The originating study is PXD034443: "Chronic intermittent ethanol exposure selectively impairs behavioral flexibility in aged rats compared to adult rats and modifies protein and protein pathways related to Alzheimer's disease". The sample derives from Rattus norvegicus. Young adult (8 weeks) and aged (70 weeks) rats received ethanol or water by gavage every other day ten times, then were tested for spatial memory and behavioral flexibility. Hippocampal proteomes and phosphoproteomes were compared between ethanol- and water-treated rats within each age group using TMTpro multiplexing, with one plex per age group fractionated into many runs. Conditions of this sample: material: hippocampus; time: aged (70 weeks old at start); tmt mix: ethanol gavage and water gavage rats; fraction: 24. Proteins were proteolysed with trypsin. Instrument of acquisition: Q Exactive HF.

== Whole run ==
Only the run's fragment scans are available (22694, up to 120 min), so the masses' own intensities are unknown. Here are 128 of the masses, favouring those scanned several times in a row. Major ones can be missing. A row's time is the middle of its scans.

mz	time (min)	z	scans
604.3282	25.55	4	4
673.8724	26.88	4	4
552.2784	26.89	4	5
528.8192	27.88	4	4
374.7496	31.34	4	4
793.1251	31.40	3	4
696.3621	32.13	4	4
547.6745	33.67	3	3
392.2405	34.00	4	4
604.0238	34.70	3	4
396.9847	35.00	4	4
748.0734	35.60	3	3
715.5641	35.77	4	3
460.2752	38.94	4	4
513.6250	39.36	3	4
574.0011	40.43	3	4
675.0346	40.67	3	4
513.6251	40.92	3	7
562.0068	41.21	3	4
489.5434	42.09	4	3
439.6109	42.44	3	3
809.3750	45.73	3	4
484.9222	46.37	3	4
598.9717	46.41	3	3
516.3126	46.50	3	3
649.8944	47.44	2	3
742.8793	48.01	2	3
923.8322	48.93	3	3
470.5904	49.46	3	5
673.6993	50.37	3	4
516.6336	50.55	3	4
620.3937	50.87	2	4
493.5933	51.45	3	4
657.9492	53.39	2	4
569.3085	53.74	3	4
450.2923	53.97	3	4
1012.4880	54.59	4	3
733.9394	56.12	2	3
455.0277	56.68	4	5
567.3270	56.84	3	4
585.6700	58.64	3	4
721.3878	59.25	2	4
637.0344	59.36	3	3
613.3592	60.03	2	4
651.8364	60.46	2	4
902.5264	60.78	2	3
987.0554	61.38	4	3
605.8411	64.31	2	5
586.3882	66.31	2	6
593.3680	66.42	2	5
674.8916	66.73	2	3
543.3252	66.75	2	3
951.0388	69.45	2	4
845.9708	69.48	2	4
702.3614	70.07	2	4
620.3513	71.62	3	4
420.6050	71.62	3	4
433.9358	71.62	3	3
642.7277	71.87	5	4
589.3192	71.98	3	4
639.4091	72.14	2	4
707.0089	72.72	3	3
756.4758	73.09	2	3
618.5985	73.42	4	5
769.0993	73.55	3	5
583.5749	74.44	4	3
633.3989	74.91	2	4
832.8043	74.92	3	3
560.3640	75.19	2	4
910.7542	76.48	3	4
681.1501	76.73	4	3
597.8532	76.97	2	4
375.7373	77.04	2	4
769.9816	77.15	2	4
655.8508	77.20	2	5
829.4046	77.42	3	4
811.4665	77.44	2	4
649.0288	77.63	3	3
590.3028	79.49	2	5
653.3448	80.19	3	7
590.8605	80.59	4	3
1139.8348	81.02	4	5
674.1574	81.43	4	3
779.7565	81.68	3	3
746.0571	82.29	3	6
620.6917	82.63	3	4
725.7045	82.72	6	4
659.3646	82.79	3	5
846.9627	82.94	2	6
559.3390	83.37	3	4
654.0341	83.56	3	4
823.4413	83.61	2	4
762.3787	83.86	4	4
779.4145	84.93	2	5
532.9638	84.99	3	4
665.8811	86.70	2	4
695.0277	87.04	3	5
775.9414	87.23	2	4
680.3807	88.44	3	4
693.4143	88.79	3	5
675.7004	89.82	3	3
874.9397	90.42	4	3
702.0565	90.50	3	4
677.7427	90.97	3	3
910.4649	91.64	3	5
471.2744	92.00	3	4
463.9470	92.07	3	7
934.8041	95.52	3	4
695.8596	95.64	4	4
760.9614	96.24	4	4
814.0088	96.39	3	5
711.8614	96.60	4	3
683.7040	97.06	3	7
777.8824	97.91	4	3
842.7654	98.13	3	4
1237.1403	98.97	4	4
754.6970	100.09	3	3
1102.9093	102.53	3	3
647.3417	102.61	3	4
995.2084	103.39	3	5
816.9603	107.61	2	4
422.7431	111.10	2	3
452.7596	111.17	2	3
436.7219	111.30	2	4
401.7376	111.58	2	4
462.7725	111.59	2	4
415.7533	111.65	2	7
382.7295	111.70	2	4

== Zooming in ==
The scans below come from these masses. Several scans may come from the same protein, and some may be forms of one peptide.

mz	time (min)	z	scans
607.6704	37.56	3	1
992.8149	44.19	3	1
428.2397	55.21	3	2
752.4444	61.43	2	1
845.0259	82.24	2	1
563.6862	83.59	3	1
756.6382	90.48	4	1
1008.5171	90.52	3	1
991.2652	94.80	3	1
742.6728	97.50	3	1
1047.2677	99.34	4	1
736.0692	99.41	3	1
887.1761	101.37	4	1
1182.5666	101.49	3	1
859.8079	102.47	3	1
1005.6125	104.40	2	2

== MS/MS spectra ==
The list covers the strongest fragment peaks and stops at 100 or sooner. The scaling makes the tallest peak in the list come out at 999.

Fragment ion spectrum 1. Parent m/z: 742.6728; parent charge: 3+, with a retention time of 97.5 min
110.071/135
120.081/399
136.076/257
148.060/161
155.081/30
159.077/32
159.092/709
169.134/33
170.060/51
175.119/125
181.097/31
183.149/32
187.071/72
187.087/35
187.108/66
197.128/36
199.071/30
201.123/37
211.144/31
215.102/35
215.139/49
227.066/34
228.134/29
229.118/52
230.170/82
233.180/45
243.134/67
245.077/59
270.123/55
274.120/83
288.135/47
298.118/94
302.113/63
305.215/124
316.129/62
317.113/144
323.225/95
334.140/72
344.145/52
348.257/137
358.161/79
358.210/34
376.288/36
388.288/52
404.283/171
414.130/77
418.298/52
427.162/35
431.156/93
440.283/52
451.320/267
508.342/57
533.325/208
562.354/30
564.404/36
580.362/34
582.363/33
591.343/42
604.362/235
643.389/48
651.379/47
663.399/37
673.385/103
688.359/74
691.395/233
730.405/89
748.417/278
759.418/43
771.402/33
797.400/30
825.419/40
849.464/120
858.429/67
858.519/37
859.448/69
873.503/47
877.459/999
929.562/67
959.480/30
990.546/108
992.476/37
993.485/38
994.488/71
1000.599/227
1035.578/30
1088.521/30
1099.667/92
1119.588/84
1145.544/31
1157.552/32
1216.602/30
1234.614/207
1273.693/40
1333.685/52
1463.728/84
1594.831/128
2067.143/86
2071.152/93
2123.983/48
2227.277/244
Identified fragments: y1 +E at 148.060, y2 +W at 334.140, b1 +(+304.21)-V at 404.283, b2 +E at 533.325, b3 +A at 604.362, b4 +S at 691.395, b5 +G at 748.417, b6 +E at 877.459, b7 +L at 990.546, b8 +E at 1119.588, b9 +D at 1234.614, b10 +V at 1333.685, y2-H2O at 316.129, y3-H2O at 431.156, b4-H2O at 673.385, b5-H2O at 730.405, b6-H2O at 859.448, b9-H2O at 1216.602, a1 at 376.288, a4 at 663.399, a6 at 849.464, internal AS at 159.077, internal GE at 187.071, internal DV-CO at 187.108, internal VE-CO at 201.123, internal DV at 215.102, internal EL-CO at 215.139, internal ED-H2O at 227.066, internal VE at 229.118, internal EL at 243.134, internal ED at 245.077, internal DW-CO at 274.120, internal DW at 302.113, internal EDV at 344.145, internal LED at 358.161, imm(W) at 159.092, intact tag at 305.215
Sequence: (+304.21)-VEASGELEDVEWEDWE (confidence 99%)

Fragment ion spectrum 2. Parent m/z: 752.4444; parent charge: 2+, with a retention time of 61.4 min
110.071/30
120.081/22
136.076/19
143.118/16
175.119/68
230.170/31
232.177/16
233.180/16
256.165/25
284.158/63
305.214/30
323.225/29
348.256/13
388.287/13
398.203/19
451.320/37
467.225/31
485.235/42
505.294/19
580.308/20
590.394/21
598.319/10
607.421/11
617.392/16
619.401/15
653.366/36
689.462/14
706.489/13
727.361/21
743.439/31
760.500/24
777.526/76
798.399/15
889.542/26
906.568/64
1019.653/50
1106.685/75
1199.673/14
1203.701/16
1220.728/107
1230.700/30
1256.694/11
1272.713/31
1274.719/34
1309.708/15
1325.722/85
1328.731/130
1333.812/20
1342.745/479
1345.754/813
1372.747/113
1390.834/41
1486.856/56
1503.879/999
Identified fragments: y1 +R at 175.119, y2 +K(+304.21) at 607.421, y3 +V at 706.489, y4 +A at 777.526, y5 +E at 906.568, y6 +L at 1019.653, y7 +S at 1106.685, y8 +N at 1220.728, y9 +L at 1333.812, y10 +G at 1390.834, b3 +(+42.01)-AGL at 284.158, b4 +N at 398.203, b5 +S at 485.235, b6 +L at 598.319, b7 +E at 727.361, b8 +A at 798.399, y2-NH3 at 590.394, y3-NH3 at 689.462, y4-NH3 at 760.500, y5-NH3 at 889.542, y8-NH3 at 1203.701, b5-H2O at 467.225, b6-H2O at 580.308, a3 at 256.165, p-H2O(2+) at 743.439, p at 1503.879, intact tag at 305.214
Sequence: (+42.01)-AGLNSLEAVK(+304.21)R (confidence 99%)

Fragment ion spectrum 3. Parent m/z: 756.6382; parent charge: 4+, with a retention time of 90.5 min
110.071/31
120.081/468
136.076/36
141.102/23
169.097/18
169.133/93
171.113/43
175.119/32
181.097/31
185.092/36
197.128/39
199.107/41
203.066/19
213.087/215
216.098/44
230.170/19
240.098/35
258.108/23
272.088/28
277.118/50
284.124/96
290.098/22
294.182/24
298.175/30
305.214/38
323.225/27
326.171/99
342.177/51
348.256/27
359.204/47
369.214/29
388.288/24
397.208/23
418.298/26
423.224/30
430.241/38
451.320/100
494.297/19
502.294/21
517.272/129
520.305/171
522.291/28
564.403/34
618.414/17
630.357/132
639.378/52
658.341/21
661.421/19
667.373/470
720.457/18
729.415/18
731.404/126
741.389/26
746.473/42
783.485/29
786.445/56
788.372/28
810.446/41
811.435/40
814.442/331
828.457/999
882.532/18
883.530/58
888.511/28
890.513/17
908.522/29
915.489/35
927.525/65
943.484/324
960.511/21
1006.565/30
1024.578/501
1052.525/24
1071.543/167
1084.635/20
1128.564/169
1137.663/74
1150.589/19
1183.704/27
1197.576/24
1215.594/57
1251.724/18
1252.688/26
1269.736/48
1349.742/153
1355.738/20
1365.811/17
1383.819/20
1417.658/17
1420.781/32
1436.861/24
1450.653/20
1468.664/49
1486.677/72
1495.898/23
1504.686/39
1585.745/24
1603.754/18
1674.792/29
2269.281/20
Identified fragments: y1 +R at 175.119, y3 +PS at 359.204, y4 +A at 430.241, y5 +S at 517.272, y6 +L at 630.357, y7 +T at 731.404, y8 +P at 828.457, y9 +V at 927.525, y10 +P at 1024.578, y11 +L at 1137.663, y12 +D at 1252.688, y13 +P at 1349.742, y14 +A at 1420.781, b2 +(+304.21)-SQ at 520.305, b3 +F at 667.373, b4 +F at 814.442, b5 +E at 943.484, b6 +Q at 1071.543, b7 +G at 1128.564, b8 +S at 1215.594, b10 +SD at 1417.658, b11 +S at 1504.686, b12 +V at 1603.754, b13 +A at 1674.792, y3-NH3 at 342.177, y8-H2O at 810.446, y8-NH3 at 811.435, y10-H2O at 1006.565, b2-H2O at 502.294, b8-H2O at 1197.576, b11-H2O at 1486.677, b12-H2O at 1585.745, a3 at 639.378, a4 at 786.445, a5 at 915.489, internal AP-CO at 141.102, internal AP at 169.097, internal PV-CO at 169.133, internal VA at 171.113, internal PT-H2O at 181.097, internal PS at 185.092, internal PV at 197.128, internal PT at 199.107, internal SD at 203.066, internal PD at 213.087, internal EQ-H2O at 240.098, internal EQ at 258.108, internal SSD-H2O at 272.088, internal FE at 277.118, internal APD at 284.124, internal SSD at 290.098, internal PVP at 294.182, internal VPT at 298.175, internal PDL at 326.171, internal LSAP at 369.214, internal APDL at 397.208, internal PDLP at 423.224, internal PDLPV at 522.291, imm(F) at 120.081, intact tag at 305.214
Sequence: (+304.21)-SQFFEQGSSDSVAPDLPVPTLSAPSR (confidence 99%)

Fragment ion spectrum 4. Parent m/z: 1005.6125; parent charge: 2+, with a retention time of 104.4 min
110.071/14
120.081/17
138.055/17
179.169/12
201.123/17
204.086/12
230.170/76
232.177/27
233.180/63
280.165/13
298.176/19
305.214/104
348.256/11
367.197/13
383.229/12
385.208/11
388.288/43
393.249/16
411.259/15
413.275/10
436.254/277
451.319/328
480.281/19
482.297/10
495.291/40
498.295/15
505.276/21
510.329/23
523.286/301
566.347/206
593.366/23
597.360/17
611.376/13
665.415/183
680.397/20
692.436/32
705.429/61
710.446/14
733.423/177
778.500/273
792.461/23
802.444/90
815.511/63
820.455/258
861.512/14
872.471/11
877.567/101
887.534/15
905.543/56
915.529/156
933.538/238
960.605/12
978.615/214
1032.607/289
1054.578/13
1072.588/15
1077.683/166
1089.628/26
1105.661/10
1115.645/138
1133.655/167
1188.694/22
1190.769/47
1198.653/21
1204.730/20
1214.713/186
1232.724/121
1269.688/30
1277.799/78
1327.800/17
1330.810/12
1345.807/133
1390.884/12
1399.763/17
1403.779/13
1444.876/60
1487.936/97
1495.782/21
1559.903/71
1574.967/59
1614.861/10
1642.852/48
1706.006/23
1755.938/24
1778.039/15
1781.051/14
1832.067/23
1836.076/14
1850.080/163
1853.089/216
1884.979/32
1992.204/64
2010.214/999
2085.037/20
Identified fragments: y1 +K(+304.21) at 451.319, y2 +D at 566.347, y3 +V at 665.415, y4 +L at 778.500, y5 +V at 877.567, y6 +T at 978.615, y7 +V at 1077.683, y8 +I at 1190.769, y9 +S at 1277.799, y10 +L at 1390.884, y11 +P at 1487.936, y12 +S at 1574.967, b1 +(+304.21)-M at 436.254, b2 +S at 523.286, b4 +PL at 733.423, b5 +S at 820.455, b6 +I at 933.538, b7 +V at 1032.607, b8 +T at 1133.655, b9 +V at 1232.724, b10 +L at 1345.807, b11 +V at 1444.876, b12 +D at 1559.903, y6-H2O at 960.605, b2-H2O at 505.276, b5-H2O at 802.444, b6-H2O at 915.529, b8-H2O at 1115.645, b9-H2O at 1214.713, b10-H2O at 1327.800, a2 at 495.291, a4 at 705.429, a5 at 792.461, a6 at 905.543, a8 at 1105.661, a9 at 1204.730, p at 2010.214, internal LS at 201.123, internal SPL-H2O at 280.165, internal SPL at 298.176, internal SPLS at 385.208, internal PLSI at 411.259, internal LSIV at 413.275, internal PLSIV at 510.329, internal PLSIVT at 611.376, intact tag at 305.214
Sequence: (+304.21)-MSPLSIVTVLVDK(+304.21) (confidence 99%)

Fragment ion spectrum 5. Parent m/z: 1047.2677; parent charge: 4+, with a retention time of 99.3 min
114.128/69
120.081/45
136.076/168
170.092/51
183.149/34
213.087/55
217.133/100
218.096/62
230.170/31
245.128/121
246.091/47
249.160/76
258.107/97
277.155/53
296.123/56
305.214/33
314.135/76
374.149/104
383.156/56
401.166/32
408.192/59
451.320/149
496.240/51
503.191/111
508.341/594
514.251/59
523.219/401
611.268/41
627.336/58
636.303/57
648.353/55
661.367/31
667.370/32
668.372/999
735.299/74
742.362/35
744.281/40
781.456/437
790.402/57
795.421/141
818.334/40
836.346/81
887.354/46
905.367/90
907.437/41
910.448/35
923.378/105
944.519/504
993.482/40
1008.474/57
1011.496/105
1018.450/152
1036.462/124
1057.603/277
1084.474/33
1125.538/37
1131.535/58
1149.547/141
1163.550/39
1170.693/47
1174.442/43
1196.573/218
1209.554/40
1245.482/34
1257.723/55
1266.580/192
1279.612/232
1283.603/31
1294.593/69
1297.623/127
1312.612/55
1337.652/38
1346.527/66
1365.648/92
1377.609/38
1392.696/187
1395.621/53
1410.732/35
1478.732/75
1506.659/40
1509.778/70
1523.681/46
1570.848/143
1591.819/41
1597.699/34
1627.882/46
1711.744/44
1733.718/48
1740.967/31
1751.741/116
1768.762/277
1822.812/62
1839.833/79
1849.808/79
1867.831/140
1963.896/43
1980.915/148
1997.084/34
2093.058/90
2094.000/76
Identified fragments: y1 +K(+304.21) at 451.320, y2 +G at 508.341, y3 +C(+57.02) at 668.372, y4 +L at 781.456, y5 +Y at 944.519, y6 +I at 1057.603, y7 +I at 1170.693, y8 +S at 1257.723, y11 +PDT at 1570.848, y15 at 2093.058, b2 +NM at 246.091, b3 +Q at 374.149, b4 +E at 503.191, b10 at 1163.550, b11 +M at 1294.593, b14 +DTS at 1597.699, b15 +N at 1711.744, b16 +G at 1768.762, b17 +V at 1867.831, b18 +L at 1980.915, b19 +L at 2094.000, b16-NH3 at 1751.741, b17-H2O at 1849.808, b18-NH3 at 1963.896, a2 at 218.096, a17 at 1839.833, internal DP at 213.087, internal PF-CO at 217.133, internal PF at 245.128, internal IY-CO at 249.160, internal QE at 258.107, internal IY at 277.155, internal PDT-H2O at 296.123, internal PDT at 314.135, internal PDTS at 401.166, internal PFY at 408.192, internal PDTSI at 514.251, internal PFYD at 523.219, internal PDTSII at 627.336, internal PIALHE at 661.367, internal PFYDPD at 735.299, imm(F) at 120.081, imm(Y) at 136.076, intact tag at 305.214
Sequence: NMQEPIALHEMDTSNGVLLPFYDPDTSIIYLC(+57.02)GK(+304.21) (confidence 99%)

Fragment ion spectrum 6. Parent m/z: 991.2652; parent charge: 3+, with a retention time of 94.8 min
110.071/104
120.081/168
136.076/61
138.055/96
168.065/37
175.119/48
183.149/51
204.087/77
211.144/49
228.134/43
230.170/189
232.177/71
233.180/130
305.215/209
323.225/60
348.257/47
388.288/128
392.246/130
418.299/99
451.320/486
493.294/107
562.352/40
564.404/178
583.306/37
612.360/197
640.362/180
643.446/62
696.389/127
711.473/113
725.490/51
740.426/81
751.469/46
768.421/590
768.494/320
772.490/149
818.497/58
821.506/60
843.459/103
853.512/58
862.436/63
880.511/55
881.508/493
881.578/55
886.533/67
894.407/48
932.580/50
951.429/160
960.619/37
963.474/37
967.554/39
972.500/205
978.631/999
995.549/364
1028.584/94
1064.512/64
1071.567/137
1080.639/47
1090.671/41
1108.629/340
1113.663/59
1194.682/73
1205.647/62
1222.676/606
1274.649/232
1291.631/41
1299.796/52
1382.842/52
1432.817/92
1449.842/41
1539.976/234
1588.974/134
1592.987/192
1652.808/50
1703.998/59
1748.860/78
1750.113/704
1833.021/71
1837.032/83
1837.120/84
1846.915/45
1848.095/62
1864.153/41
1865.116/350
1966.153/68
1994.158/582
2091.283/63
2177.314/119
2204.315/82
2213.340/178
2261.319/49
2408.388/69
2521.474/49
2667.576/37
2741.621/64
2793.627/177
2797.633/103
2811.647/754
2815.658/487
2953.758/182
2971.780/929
Identified fragments: y1 +K(+304.21) at 451.320, y2 +I at 564.404, y3 +F at 711.473, y4 +G at 768.494, y5 +L at 881.578, y6 +P at 978.631, y8 +K(+304.21)E at 1539.976, y10 +PL at 1750.113, y11 +N at 1864.153, y11(2+) at 932.580, y13 +NL at 2091.283, b1 +(+304.21)-S at 392.246, b2 +T at 493.294, b3 +F at 640.362, b4 +Q at 768.421, b5 +I at 881.508, b6 +N at 995.549, b7 +L at 1108.629, b8 +N at 1222.676, b10 +PL at 1432.817, b11 +K(+304.21) at 1865.116, b12 +E at 1994.158, b15 +PLG at 2261.319, b16 +F at 2408.388, b17 +I at 2521.474, y4-NH3 at 751.469, b8-NH3 at 1205.647, b11-NH3 at 1848.095, a4 at 740.426, a5 at 853.512, a6 at 967.554, a7 at 1080.639, a8 at 1194.682, a11 at 1837.120, a12 at 1966.153, p at 2971.780, internal PL-CO at 183.149, internal PL at 211.144, internal IN at 228.134, internal K(+304.21)E at 562.352, internal PLK(+304.21) at 643.446, internal PLK(+304.21)E at 772.490, imm(F) at 120.081, intact tag at 305.215
Sequence: (+304.21)-STFQINLNPLK(+304.21)EPLGFIK(+304.21) (confidence 99%)

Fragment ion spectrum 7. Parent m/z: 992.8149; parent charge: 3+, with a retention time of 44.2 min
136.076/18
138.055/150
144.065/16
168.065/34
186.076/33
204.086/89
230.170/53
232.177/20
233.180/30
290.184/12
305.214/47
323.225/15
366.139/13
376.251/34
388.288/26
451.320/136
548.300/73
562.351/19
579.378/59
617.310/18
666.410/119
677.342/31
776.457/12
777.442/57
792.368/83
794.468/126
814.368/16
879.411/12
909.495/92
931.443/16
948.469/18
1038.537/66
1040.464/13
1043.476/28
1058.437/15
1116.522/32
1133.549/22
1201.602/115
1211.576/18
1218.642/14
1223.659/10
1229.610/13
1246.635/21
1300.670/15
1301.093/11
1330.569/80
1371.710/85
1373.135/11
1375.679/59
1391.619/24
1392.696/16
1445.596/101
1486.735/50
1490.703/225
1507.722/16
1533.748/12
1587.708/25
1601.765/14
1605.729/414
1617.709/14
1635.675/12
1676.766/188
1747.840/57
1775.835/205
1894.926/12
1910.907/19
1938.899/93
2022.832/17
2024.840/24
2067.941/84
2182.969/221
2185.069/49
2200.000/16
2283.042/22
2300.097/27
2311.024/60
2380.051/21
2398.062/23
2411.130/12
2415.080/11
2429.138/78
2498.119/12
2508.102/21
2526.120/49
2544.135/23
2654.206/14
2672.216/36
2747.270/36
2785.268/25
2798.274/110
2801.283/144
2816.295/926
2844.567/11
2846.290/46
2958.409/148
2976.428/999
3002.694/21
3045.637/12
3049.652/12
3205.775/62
Identified fragments: y1 +K(+304.21) at 451.320, y2 +Q at 579.378, y3 +S at 666.410, y4 +Q at 794.468, y5 +D at 909.495, y6 +E at 1038.537, y7 +Y at 1201.602, y8 +V at 1300.670, y9 +A at 1371.710, y10 +D at 1486.735, y11 +D at 1601.765, y16 at 2185.069, y17 +D at 2300.097, y18 +E at 2429.138, y20(2+) +GD at 1301.093, b1 +(+304.21)-A at 376.251, b3 +GD at 548.300, b4 +E at 677.342, b5 +D at 792.368, b6 +R at 948.469, b8 +GQ at 1133.549, b9 +L at 1246.635, b10 +E at 1375.679, b11 +D at 1490.703, b12 +D at 1605.729, b13 +A at 1676.766, b14 +V at 1775.835, b15 +Y at 1938.899, b16 +E at 2067.941, b17 +D at 2182.969, b18 +Q at 2311.024, b19 +S at 2398.062, b20 +Q at 2526.120, y2-NH3 at 562.351, y4-H2O at 776.457, y4-NH3 at 777.442, y18-H2O at 2411.130, b6-NH3 at 931.443, b8-NH3 at 1116.522, b9-NH3 at 1229.610, b12-H2O at 1587.708, b14-H2O(2+) at 879.411, b19-H2O at 2380.051, b20-H2O at 2508.102, a9 at 1218.642, a14 at 1747.840, a15 at 1910.907, a18 at 2283.042, a20 at 2498.119, p at 2976.428, imm(Y) at 136.076, intact tag at 305.214
Sequence: (+304.21)-AGDEDRGQLEDDAVYEDQSQK(+304.21) (confidence 99%)

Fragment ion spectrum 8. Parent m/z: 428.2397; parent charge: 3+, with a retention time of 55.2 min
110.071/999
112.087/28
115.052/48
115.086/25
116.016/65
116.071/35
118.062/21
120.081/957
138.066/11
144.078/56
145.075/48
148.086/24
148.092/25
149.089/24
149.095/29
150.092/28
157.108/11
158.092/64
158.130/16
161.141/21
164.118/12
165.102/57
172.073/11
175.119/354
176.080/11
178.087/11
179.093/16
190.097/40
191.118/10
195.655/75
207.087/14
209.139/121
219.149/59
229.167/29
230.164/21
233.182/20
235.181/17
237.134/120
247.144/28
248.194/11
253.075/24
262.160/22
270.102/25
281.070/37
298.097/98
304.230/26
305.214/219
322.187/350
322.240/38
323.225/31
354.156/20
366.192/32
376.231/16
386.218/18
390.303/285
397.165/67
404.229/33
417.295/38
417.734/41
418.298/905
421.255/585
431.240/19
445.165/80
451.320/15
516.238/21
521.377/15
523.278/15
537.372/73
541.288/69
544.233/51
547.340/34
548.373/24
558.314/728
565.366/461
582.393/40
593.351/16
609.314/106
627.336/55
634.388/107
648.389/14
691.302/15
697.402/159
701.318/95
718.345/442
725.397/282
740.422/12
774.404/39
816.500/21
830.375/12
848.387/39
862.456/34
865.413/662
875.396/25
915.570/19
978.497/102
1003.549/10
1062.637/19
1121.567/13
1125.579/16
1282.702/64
Identified fragments: y1 +R at 175.119, y2 +F at 322.187, y3 +V at 421.255, y4 +H at 558.314, y5 +C(+57.02) at 718.345, y6 +F at 865.413, b1 +(+304.21)-I at 418.298, b2 +F at 565.366, b3 +C(+57.02) at 725.397, b4 +H at 862.456, y1-H2O at 157.108, y1-NH3 at 158.092, y3-NH3 at 404.229, y4-NH3 at 541.288, y5-NH3 at 701.318, y6-NH3 at 848.387, a1 at 390.303, a2 at 537.372, a3 at 697.402, p at 1282.702, internal HV-CO at 209.139, internal VF-CO at 219.149, internal HV at 237.134, internal VF at 247.144, internal C(+57.02)H-CO at 270.102, internal C(+57.02)H at 298.097, internal C(+57.02)HV at 397.165, internal FC(+57.02)H at 445.165, internal FC(+57.02)HV at 544.233, imm(H) at 110.071, imm(R-NH3) at 112.087, imm(F) at 120.081, intact tag at 305.214
Sequence: (+304.21)-IFC(+57.02)HVFR (confidence 99%)

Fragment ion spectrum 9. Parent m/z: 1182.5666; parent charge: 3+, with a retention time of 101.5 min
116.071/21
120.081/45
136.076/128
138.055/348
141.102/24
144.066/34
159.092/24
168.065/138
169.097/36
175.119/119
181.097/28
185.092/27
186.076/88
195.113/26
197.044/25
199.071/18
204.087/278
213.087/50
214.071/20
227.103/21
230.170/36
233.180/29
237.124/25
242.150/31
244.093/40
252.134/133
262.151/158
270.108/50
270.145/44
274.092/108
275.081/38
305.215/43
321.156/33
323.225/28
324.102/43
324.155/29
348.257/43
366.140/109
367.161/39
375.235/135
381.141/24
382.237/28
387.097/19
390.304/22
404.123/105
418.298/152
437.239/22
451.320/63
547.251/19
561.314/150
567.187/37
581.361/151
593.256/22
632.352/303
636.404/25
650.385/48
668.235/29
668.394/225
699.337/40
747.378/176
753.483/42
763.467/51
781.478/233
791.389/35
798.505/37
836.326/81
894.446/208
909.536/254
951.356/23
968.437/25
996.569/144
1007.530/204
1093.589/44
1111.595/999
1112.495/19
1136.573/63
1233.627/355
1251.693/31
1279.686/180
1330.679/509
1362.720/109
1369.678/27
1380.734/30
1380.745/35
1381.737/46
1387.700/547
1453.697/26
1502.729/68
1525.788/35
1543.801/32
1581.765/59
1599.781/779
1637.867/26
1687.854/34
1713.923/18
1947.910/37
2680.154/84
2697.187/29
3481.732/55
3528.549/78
Identified fragments: y1 +R at 175.119, y2 +S at 262.151, y3 +L at 375.235, y4 +W at 561.314, y5 +A at 632.352, y6 +D at 747.378, y7 +F at 894.446, y8 +L at 1007.530, y9 +E at 1136.573, y10 +P at 1233.627, y11 +P at 1330.679, y12 +G at 1387.700, y13 +D at 1502.729, y14 +P at 1599.781, b1 +(+304.21)-L at 418.298, b2 +Y at 581.361, b3 +S at 668.394, b4 +L at 781.478, b5 +Q at 909.536, b6 +S at 996.569, b7 +D at 1111.595, b9 +PA at 1279.686, b10 +T at 1380.734, b11 +Y at 1543.801, y12-H2O at 1369.678, y14-H2O at 1581.765, y14-H2O(2+) at 791.389, b3-H2O at 650.385, b4-H2O at 763.467, b7-H2O at 1093.589, b10-H2O at 1362.720, b11-H2O at 1525.788, a1 at 390.304, a4 at 753.483, a9 at 1251.693, internal PA-CO at 141.102, internal PA at 169.097, internal DP-CO at 185.092, internal PP at 195.113, internal DP at 213.087, internal EP at 227.103, internal LQ at 242.150, internal NE at 244.093, internal GPP at 252.134, internal PDG at 270.108, internal PAT at 270.145, internal C(+57.02)N at 275.081, internal YC(+57.02) at 324.102, internal PPE at 324.155, internal PDGP at 367.161, internal C(+57.02)NE at 404.123, internal PPEL at 437.239, internal YC(+57.02)NE at 567.187, internal PDGPPE at 593.256, internal PPELFD at 699.337, imm(F) at 120.081, imm(Y) at 136.076, imm(W) at 159.092, intact tag at 305.215, b10 M+1 at 1381.737
Sequence: (+304.21)-LYSLQSDPATYC(+57.02)NEPDGPPELFDAWLSR (confidence 99%)

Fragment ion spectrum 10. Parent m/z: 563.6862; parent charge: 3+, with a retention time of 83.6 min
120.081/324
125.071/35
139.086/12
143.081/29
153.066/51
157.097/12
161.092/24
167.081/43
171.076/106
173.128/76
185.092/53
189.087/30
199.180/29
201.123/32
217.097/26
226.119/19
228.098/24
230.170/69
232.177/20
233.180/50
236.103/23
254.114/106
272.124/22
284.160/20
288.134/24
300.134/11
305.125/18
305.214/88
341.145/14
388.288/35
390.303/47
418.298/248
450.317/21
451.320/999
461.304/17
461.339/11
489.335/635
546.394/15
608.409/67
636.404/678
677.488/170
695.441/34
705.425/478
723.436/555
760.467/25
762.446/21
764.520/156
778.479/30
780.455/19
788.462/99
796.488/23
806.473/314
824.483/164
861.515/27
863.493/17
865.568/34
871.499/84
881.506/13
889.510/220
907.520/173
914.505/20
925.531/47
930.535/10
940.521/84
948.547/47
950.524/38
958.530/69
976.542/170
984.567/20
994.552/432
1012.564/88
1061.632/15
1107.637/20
Identified fragments: y1 +K(+304.21) at 451.320, y3 +LL at 677.488, y4 +S at 764.520, y5 +T at 865.568, b1 +(+304.21)-I at 418.298, b2 +A at 489.335, b3 +F at 636.404, b4 +S at 723.436, b5 +T at 824.483, b6 +T at 925.531, b7 +S at 1012.564, y2-H2O at 546.394, b4-H2O at 705.425, b5-H2O at 806.473, b6-H2O at 907.520, b7-H2O at 994.552, b8-H2O at 1107.637, a1 at 390.303, a2 at 461.339, a3 at 608.409, a4 at 695.441, a5 at 796.488, a7 at 984.567, internal ST-CO at 161.092, internal ST-H2O at 171.076, internal SL-CO at 173.128, internal ST at 189.087, internal SL at 201.123, imm(F) at 120.081, intact tag at 305.214
Sequence: (+304.21)-IAFSTTSLLK(+304.21) (confidence 99%)

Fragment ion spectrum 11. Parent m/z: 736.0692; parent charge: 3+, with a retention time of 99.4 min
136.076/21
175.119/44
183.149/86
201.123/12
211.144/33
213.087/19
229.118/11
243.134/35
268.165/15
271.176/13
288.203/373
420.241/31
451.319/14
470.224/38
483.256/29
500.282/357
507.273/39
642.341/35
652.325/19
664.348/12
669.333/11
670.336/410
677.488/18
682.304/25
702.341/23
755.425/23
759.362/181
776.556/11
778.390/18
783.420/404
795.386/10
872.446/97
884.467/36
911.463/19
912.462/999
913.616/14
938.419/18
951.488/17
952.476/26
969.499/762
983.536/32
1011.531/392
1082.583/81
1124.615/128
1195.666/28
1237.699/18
Identified fragments: y1 +R at 175.119, y2 +L at 288.203, y4 +PD at 500.282, y6 +SD at 702.341, y7 +G at 759.362, y8 +L at 872.446, y9 +P at 969.499, y10 +L at 1082.583, y11 +L at 1195.666, b1 +(+304.21)-D at 420.241, b2 +S at 507.273, b3 +Y at 670.336, b4 +I at 783.420, b5 +E at 912.462, b6 +V at 1011.531, b7 +L at 1124.615, b8 +L at 1237.699, y2-NH3 at 271.176, y4-NH3 at 483.256, y9-H2O at 951.488, y9-NH3 at 952.476, b3-H2O at 652.325, a3 at 642.341, a4 at 755.425, a5 at 884.467, a6 at 983.536, internal LP-CO at 183.149, internal EV-CO at 201.123, internal LP at 211.144, internal DP at 213.087, internal EV at 229.118, internal IE at 243.134, internal PLG at 268.165, internal PLGSD at 470.224, imm(Y) at 136.076
Sequence: (+304.21)-DSYIEVLLPLGSDPDLR (confidence 99%)

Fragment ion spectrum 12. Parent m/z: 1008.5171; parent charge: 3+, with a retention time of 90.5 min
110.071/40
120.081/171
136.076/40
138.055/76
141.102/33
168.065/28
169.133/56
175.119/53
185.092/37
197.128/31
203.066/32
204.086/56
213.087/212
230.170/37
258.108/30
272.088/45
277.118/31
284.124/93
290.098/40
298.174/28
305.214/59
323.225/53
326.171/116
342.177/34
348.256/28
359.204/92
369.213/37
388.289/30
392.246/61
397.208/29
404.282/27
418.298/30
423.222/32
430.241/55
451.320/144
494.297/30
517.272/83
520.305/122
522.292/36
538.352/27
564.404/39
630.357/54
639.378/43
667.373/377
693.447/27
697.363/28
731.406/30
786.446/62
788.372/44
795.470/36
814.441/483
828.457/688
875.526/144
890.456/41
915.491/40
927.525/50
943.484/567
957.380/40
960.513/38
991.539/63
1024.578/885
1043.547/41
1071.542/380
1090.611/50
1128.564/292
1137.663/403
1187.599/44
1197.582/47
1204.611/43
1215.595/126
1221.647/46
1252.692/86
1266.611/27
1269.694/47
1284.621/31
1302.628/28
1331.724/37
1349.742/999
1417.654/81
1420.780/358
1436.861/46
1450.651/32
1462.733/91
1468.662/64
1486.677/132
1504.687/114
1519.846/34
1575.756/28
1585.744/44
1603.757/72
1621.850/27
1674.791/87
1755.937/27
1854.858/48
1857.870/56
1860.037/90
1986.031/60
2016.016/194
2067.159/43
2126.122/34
Same neutral mass as scan 3, at another charge and at about the same time. The peaks in common include that scan's y7, y8, y9, y10, y11, y12, y13 and y14.
Identified fragments: y1 +R at 175.119, y3 +PS at 359.204, y4 +A at 430.241, y5 +S at 517.272, y6 +L at 630.357, y7 +T at 731.406, y8 +P at 828.457, y9 +V at 927.525, y10 +P at 1024.578, y11 +L at 1137.663, y12 +D at 1252.692, y13 +P at 1349.742, y14 +A at 1420.780, y15 +V at 1519.846, b1 +(+304.21)-S at 392.246, b2 +Q at 520.305, b3 +F at 667.373, b4 +F at 814.441, b5 +E at 943.484, b6 +Q at 1071.542, b7 +G at 1128.564, b8 +S at 1215.595, b9 +S at 1302.628, b10 +D at 1417.654, b11 +S at 1504.687, b12 +V at 1603.757, b13 +A at 1674.791, y3-NH3 at 342.177, y13-H2O at 1331.724, b8-H2O at 1197.582, b9-H2O at 1284.621, b11-H2O at 1486.677, b12-H2O at 1585.744, a3 at 639.378, a4 at 786.446, a5 at 915.491, a6 at 1043.547, a8 at 1187.599, a12 at 1575.756, internal PV-CO at 169.133, internal PS at 185.092, internal PV at 197.128, internal SD at 203.066, internal PD at 213.087, internal EQ at 258.108, internal SSD-H2O at 272.088, internal FE at 277.118, internal APD at 284.124, internal SSD at 290.098, internal VPT at 298.174, internal PDL at 326.171, internal LSAP at 369.213, internal APDL at 397.208, internal PDLP at 423.222, internal PDLPV at 522.292, imm(F) at 120.081, intact tag at 305.214
Sequence: (+304.21)-SQFFEQGSSDSVAPDLPVPTLSAPSR (confidence 99%)

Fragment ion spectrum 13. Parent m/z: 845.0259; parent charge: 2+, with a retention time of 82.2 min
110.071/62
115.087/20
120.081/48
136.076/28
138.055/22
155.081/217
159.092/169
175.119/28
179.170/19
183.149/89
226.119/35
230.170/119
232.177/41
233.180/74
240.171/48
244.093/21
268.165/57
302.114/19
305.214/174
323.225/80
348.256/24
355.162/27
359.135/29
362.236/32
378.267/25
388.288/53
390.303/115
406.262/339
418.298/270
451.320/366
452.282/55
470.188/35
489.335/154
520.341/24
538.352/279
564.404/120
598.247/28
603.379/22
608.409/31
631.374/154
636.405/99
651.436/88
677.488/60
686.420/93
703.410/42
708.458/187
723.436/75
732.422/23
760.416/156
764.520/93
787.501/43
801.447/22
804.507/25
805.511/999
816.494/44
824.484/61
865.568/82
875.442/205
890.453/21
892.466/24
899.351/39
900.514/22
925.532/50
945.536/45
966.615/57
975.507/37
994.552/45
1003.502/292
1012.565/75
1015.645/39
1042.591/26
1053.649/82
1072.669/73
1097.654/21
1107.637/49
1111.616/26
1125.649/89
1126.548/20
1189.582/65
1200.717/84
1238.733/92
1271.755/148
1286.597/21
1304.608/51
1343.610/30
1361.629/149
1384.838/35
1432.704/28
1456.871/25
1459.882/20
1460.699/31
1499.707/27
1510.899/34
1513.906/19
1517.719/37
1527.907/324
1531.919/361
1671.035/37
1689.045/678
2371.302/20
The same neutral mass as scan 10, in a different charge state. Recurring here: that scan's b4, b5, b6, b7, y1, y3, y4 and y5.
Identified fragments: y1 +K(+304.21) at 451.320, y2 +L at 564.404, y3 +L at 677.488, y4 +S at 764.520, y5 +T at 865.568, y6 +T at 966.615, y7 +S at 1053.649, y8 +F at 1200.717, y9 +A at 1271.755, b1 +(+304.21)-I at 418.298, b2 +A at 489.335, b3 +F at 636.405, b4 +S at 723.436, b5 +T at 824.484, b6 +T at 925.532, b7 +S at 1012.565, b8 +L at 1125.649, b9 +L at 1238.733, b7-H2O at 994.552, b8-H2O at 1107.637, a1 at 390.303, a3 at 608.409, a8 at 1097.654, p at 1689.045, imm(F) at 120.081, intact tag at 305.214
Sequence: (+304.21)-IAFSTTSLLK(+304.21) (confidence 99%)

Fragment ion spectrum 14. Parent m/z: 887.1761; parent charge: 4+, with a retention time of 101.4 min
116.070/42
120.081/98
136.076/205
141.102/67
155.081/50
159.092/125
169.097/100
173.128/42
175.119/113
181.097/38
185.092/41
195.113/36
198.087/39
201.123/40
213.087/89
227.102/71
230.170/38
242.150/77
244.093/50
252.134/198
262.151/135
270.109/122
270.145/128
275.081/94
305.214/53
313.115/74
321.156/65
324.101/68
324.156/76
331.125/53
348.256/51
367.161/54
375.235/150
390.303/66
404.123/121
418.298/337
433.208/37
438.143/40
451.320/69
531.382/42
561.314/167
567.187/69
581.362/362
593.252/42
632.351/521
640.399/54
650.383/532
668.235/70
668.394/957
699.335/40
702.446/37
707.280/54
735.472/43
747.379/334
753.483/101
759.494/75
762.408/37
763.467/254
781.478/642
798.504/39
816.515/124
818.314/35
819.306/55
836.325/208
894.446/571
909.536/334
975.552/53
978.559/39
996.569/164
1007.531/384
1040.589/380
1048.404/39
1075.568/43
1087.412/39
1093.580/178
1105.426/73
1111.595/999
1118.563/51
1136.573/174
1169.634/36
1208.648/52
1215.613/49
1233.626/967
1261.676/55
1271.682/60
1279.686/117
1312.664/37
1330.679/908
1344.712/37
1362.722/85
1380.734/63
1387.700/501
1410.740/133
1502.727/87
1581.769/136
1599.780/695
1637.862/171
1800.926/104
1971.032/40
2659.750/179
The same neutral mass as scan 9, at another charge and at about the same time. Recurring here: scan 9's y7, y8, y9, y10, y11, y12, y13 and y14.
Identified fragments: y1 +R at 175.119, y2 +S at 262.151, y3 +L at 375.235, y4 +W at 561.314, y5 +A at 632.351, y6 +D at 747.379, y7 +F at 894.446, y8 +L at 1007.531, y9 +E at 1136.573, y10 +P at 1233.626, y11 +P at 1330.679, y12 +G at 1387.700, y13 +D at 1502.727, y14 +P at 1599.780, b1 +(+304.21)-L at 418.298, b2 +Y at 581.362, b3 +S at 668.394, b4 +L at 781.478, b5 +Q at 909.536, b6 +S at 996.569, b7 +D at 1111.595, b8 +P at 1208.648, b9 +A at 1279.686, b10 +T at 1380.734, y9-H2O at 1118.563, y10-H2O at 1215.613, y11-H2O at 1312.664, y14-H2O at 1581.769, b3-H2O at 650.383, b4-H2O at 763.467, b6-H2O at 978.559, b7-H2O at 1093.580, b9-H2O at 1261.676, b10-H2O at 1362.722, a1 at 390.303, a3 at 640.399, a4 at 753.483, internal PA-CO at 141.102, internal GP at 155.081, internal PA at 169.097, internal SL-CO at 173.128, internal DP-CO at 185.092, internal PP at 195.113, internal SL at 201.123, internal DP at 213.087, internal EP at 227.102, internal LQ at 242.150, internal NE at 244.093, internal GPP at 252.134, internal PDG at 270.109, internal PAT at 270.145, internal C(+57.02)N at 275.081, internal QSD-H2O at 313.115, internal YC(+57.02) at 324.101, internal PPE at 324.156, internal QSD at 331.125, internal PDGP at 367.161, internal C(+57.02)NE at 404.123, internal PATY at 433.208, internal YC(+57.02)N at 438.143, internal YC(+57.02)NE at 567.187, internal PPELFD at 699.335, internal PATYC(+57.02)N at 707.280, imm(F) at 120.081, imm(Y) at 136.076, imm(W) at 159.092, intact tag at 305.214
Sequence: (+304.21)-LYSLQSDPATYC(+57.02)NEPDGPPELFDAWLSR (confidence 99%)

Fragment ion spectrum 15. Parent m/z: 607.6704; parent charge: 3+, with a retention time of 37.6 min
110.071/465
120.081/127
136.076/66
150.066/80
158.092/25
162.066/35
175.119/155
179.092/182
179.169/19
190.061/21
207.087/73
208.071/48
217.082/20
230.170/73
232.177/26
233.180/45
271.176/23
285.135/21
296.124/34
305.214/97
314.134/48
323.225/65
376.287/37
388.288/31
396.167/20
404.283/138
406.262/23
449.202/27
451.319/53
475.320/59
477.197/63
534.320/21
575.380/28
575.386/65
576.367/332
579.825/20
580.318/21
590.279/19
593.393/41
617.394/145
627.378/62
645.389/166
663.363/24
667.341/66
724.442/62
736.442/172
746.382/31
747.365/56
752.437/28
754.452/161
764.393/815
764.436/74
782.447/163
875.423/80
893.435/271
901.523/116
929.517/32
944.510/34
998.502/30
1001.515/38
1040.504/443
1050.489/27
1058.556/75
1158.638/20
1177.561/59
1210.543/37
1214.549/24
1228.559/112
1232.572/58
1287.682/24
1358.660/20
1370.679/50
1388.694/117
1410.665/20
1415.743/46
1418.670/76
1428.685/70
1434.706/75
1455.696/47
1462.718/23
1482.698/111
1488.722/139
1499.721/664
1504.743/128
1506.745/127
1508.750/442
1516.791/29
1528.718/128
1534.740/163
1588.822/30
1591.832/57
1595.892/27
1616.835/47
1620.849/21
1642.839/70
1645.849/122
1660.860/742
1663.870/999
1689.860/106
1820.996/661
Identified fragments: none made
Sequence: no reliable match

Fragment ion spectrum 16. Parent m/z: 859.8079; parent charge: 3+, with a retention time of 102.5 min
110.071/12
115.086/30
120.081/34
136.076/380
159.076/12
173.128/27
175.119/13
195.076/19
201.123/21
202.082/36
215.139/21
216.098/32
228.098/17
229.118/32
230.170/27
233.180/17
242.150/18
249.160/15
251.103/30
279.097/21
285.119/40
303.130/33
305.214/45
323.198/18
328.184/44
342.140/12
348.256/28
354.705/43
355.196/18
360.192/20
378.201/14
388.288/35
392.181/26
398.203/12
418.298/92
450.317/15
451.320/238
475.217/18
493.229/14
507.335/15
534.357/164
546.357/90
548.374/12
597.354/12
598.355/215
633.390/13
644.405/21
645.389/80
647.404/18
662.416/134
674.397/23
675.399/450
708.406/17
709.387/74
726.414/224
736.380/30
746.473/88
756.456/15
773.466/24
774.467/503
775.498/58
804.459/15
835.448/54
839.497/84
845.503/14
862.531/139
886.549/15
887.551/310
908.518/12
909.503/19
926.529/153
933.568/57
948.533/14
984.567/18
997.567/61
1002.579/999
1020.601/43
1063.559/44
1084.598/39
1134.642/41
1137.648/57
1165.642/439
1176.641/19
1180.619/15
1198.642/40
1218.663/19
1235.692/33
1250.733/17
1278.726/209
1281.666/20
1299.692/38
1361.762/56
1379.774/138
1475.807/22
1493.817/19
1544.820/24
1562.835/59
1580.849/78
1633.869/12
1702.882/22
Identified fragments: y1 +K(+304.21) at 451.320, y2 +M(+15.99) at 598.355, y3 +Q at 726.414, y4 +L at 839.497, y5 +S at 926.529, y6 +A at 997.567, y7 +S at 1084.598, y8 +N at 1198.642, y9 +T at 1299.692, b1 +(+304.21)-L at 418.298, b2 +Q at 546.357, b3 +E at 675.399, b4 +V at 774.467, b5 +L at 887.551, b6 +D at 1002.579, b7 +Y at 1165.642, b8 +L at 1278.726, b9 +T at 1379.774, b10 +N at 1493.817, b11 +S at 1580.849, y2-CH4SO at 534.357, y3-CH4SO at 662.416, y3-H2O at 708.406, y3-NH3 at 709.387, y3-NH3(2+) at 355.196, y4-CH4SO at 775.498, y5-CH4SO at 862.531, y5-H2O at 908.518, y5-NH3 at 909.503, y6-CH4SO at 933.568, y7-CH4SO at 1020.601, y8-CH4SO at 1134.642, y9-CH4SO at 1235.692, b4-H2O at 756.456, b6-H2O at 984.567, b9-H2O at 1361.762, b10-H2O at 1475.807, b11-H2O at 1562.835, b12-H2O at 1633.869, a3 at 647.404, a4 at 746.473, a7 at 1137.648, a8 at 1250.733, internal SA at 159.076, internal SL-CO at 173.128, internal SL at 201.123, internal NS at 202.082, internal LT at 215.139, internal TN at 216.098, internal EV at 229.118, internal LQ at 242.150, internal DY-CO at 251.103, internal DY at 279.097, internal TNS-H2O at 285.119, internal TNS at 303.130, internal VLD at 328.184, internal YLT-H2O at 360.192, internal YLT at 378.201, internal LDY at 392.181, internal DYLT at 493.229, imm(Y) at 136.076, intact tag at 305.214
Sequence: (+304.21)-LQEVLDYLTNSASLQM(+15.99)K(+304.21) (confidence 99%)

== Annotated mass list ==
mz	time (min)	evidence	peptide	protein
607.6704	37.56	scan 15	unknown	-
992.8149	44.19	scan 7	(+304.21)-AGDEDRGQLEDDAVYEDQSQK(+304.21)	Lmo7
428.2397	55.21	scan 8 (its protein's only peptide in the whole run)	(+304.21)-IFC(+57.02)HVFR	Hace1 (rests on one peptide)
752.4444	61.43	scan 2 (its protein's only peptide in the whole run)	(+42.01)-AGLNSLEAVK(+304.21)R	Tpm4 (rests on one peptide)
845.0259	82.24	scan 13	(+304.21)-IAFSTTSLLK(+304.21)	Acot9
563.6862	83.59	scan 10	(+304.21)-IAFSTTSLLK(+304.21)	Acot9
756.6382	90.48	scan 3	(+304.21)-SQFFEQGSSDSVAPDLPVPTLSAPSR	Lmo7
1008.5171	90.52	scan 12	(+304.21)-SQFFEQGSSDSVAPDLPVPTLSAPSR	Lmo7
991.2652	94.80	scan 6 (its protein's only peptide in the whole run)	(+304.21)-STFQINLNPLK(+304.21)EPLGFIK(+304.21)	Sypl (rests on one peptide)
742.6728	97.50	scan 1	(+304.21)-VEASGELEDVEWEDWE	Bsdc1
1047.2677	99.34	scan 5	NMQEPIALHEMDTSNGVLLPFYDPDTSIIYLC(+57.02)GK(+304.21)	Coro1c
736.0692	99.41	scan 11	(+304.21)-DSYIEVLLPLGSDPDLR	Acot9
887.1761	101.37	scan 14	(+304.21)-LYSLQSDPATYC(+57.02)NEPDGPPELFDAWLSR	Bsdc1
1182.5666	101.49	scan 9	(+304.21)-LYSLQSDPATYC(+57.02)NEPDGPPELFDAWLSR	Bsdc1
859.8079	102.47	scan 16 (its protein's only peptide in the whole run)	(+304.21)-LQEVLDYLTNSASLQM(+15.99)K(+304.21)	Uba3 (rests on one peptide)
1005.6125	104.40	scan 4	(+304.21)-MSPLSIVTVLVDK(+304.21)	Acot9

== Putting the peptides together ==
- Scans 1, 9 and 14: 2 peptides of BSD domain containing 1 (Bsdc1, A0A8I6AS17). These scans cover residues 129-156 and 419-434 of its 434 residues.
- Scans 3, 7 and 12: 2 peptides of LIM domain 7 (Lmo7, A0ABK0LP56). These scans cover residues 1224-1249 and 1344-1364 of its 1729 residues.
- Scans 4, 10, 11 and 13: 3 peptides of Acyl-CoA thioesterase 9 (Acot9, F7ETS0). These scans cover residues 84-100, 138-150 and 247-256 of its 445 residues.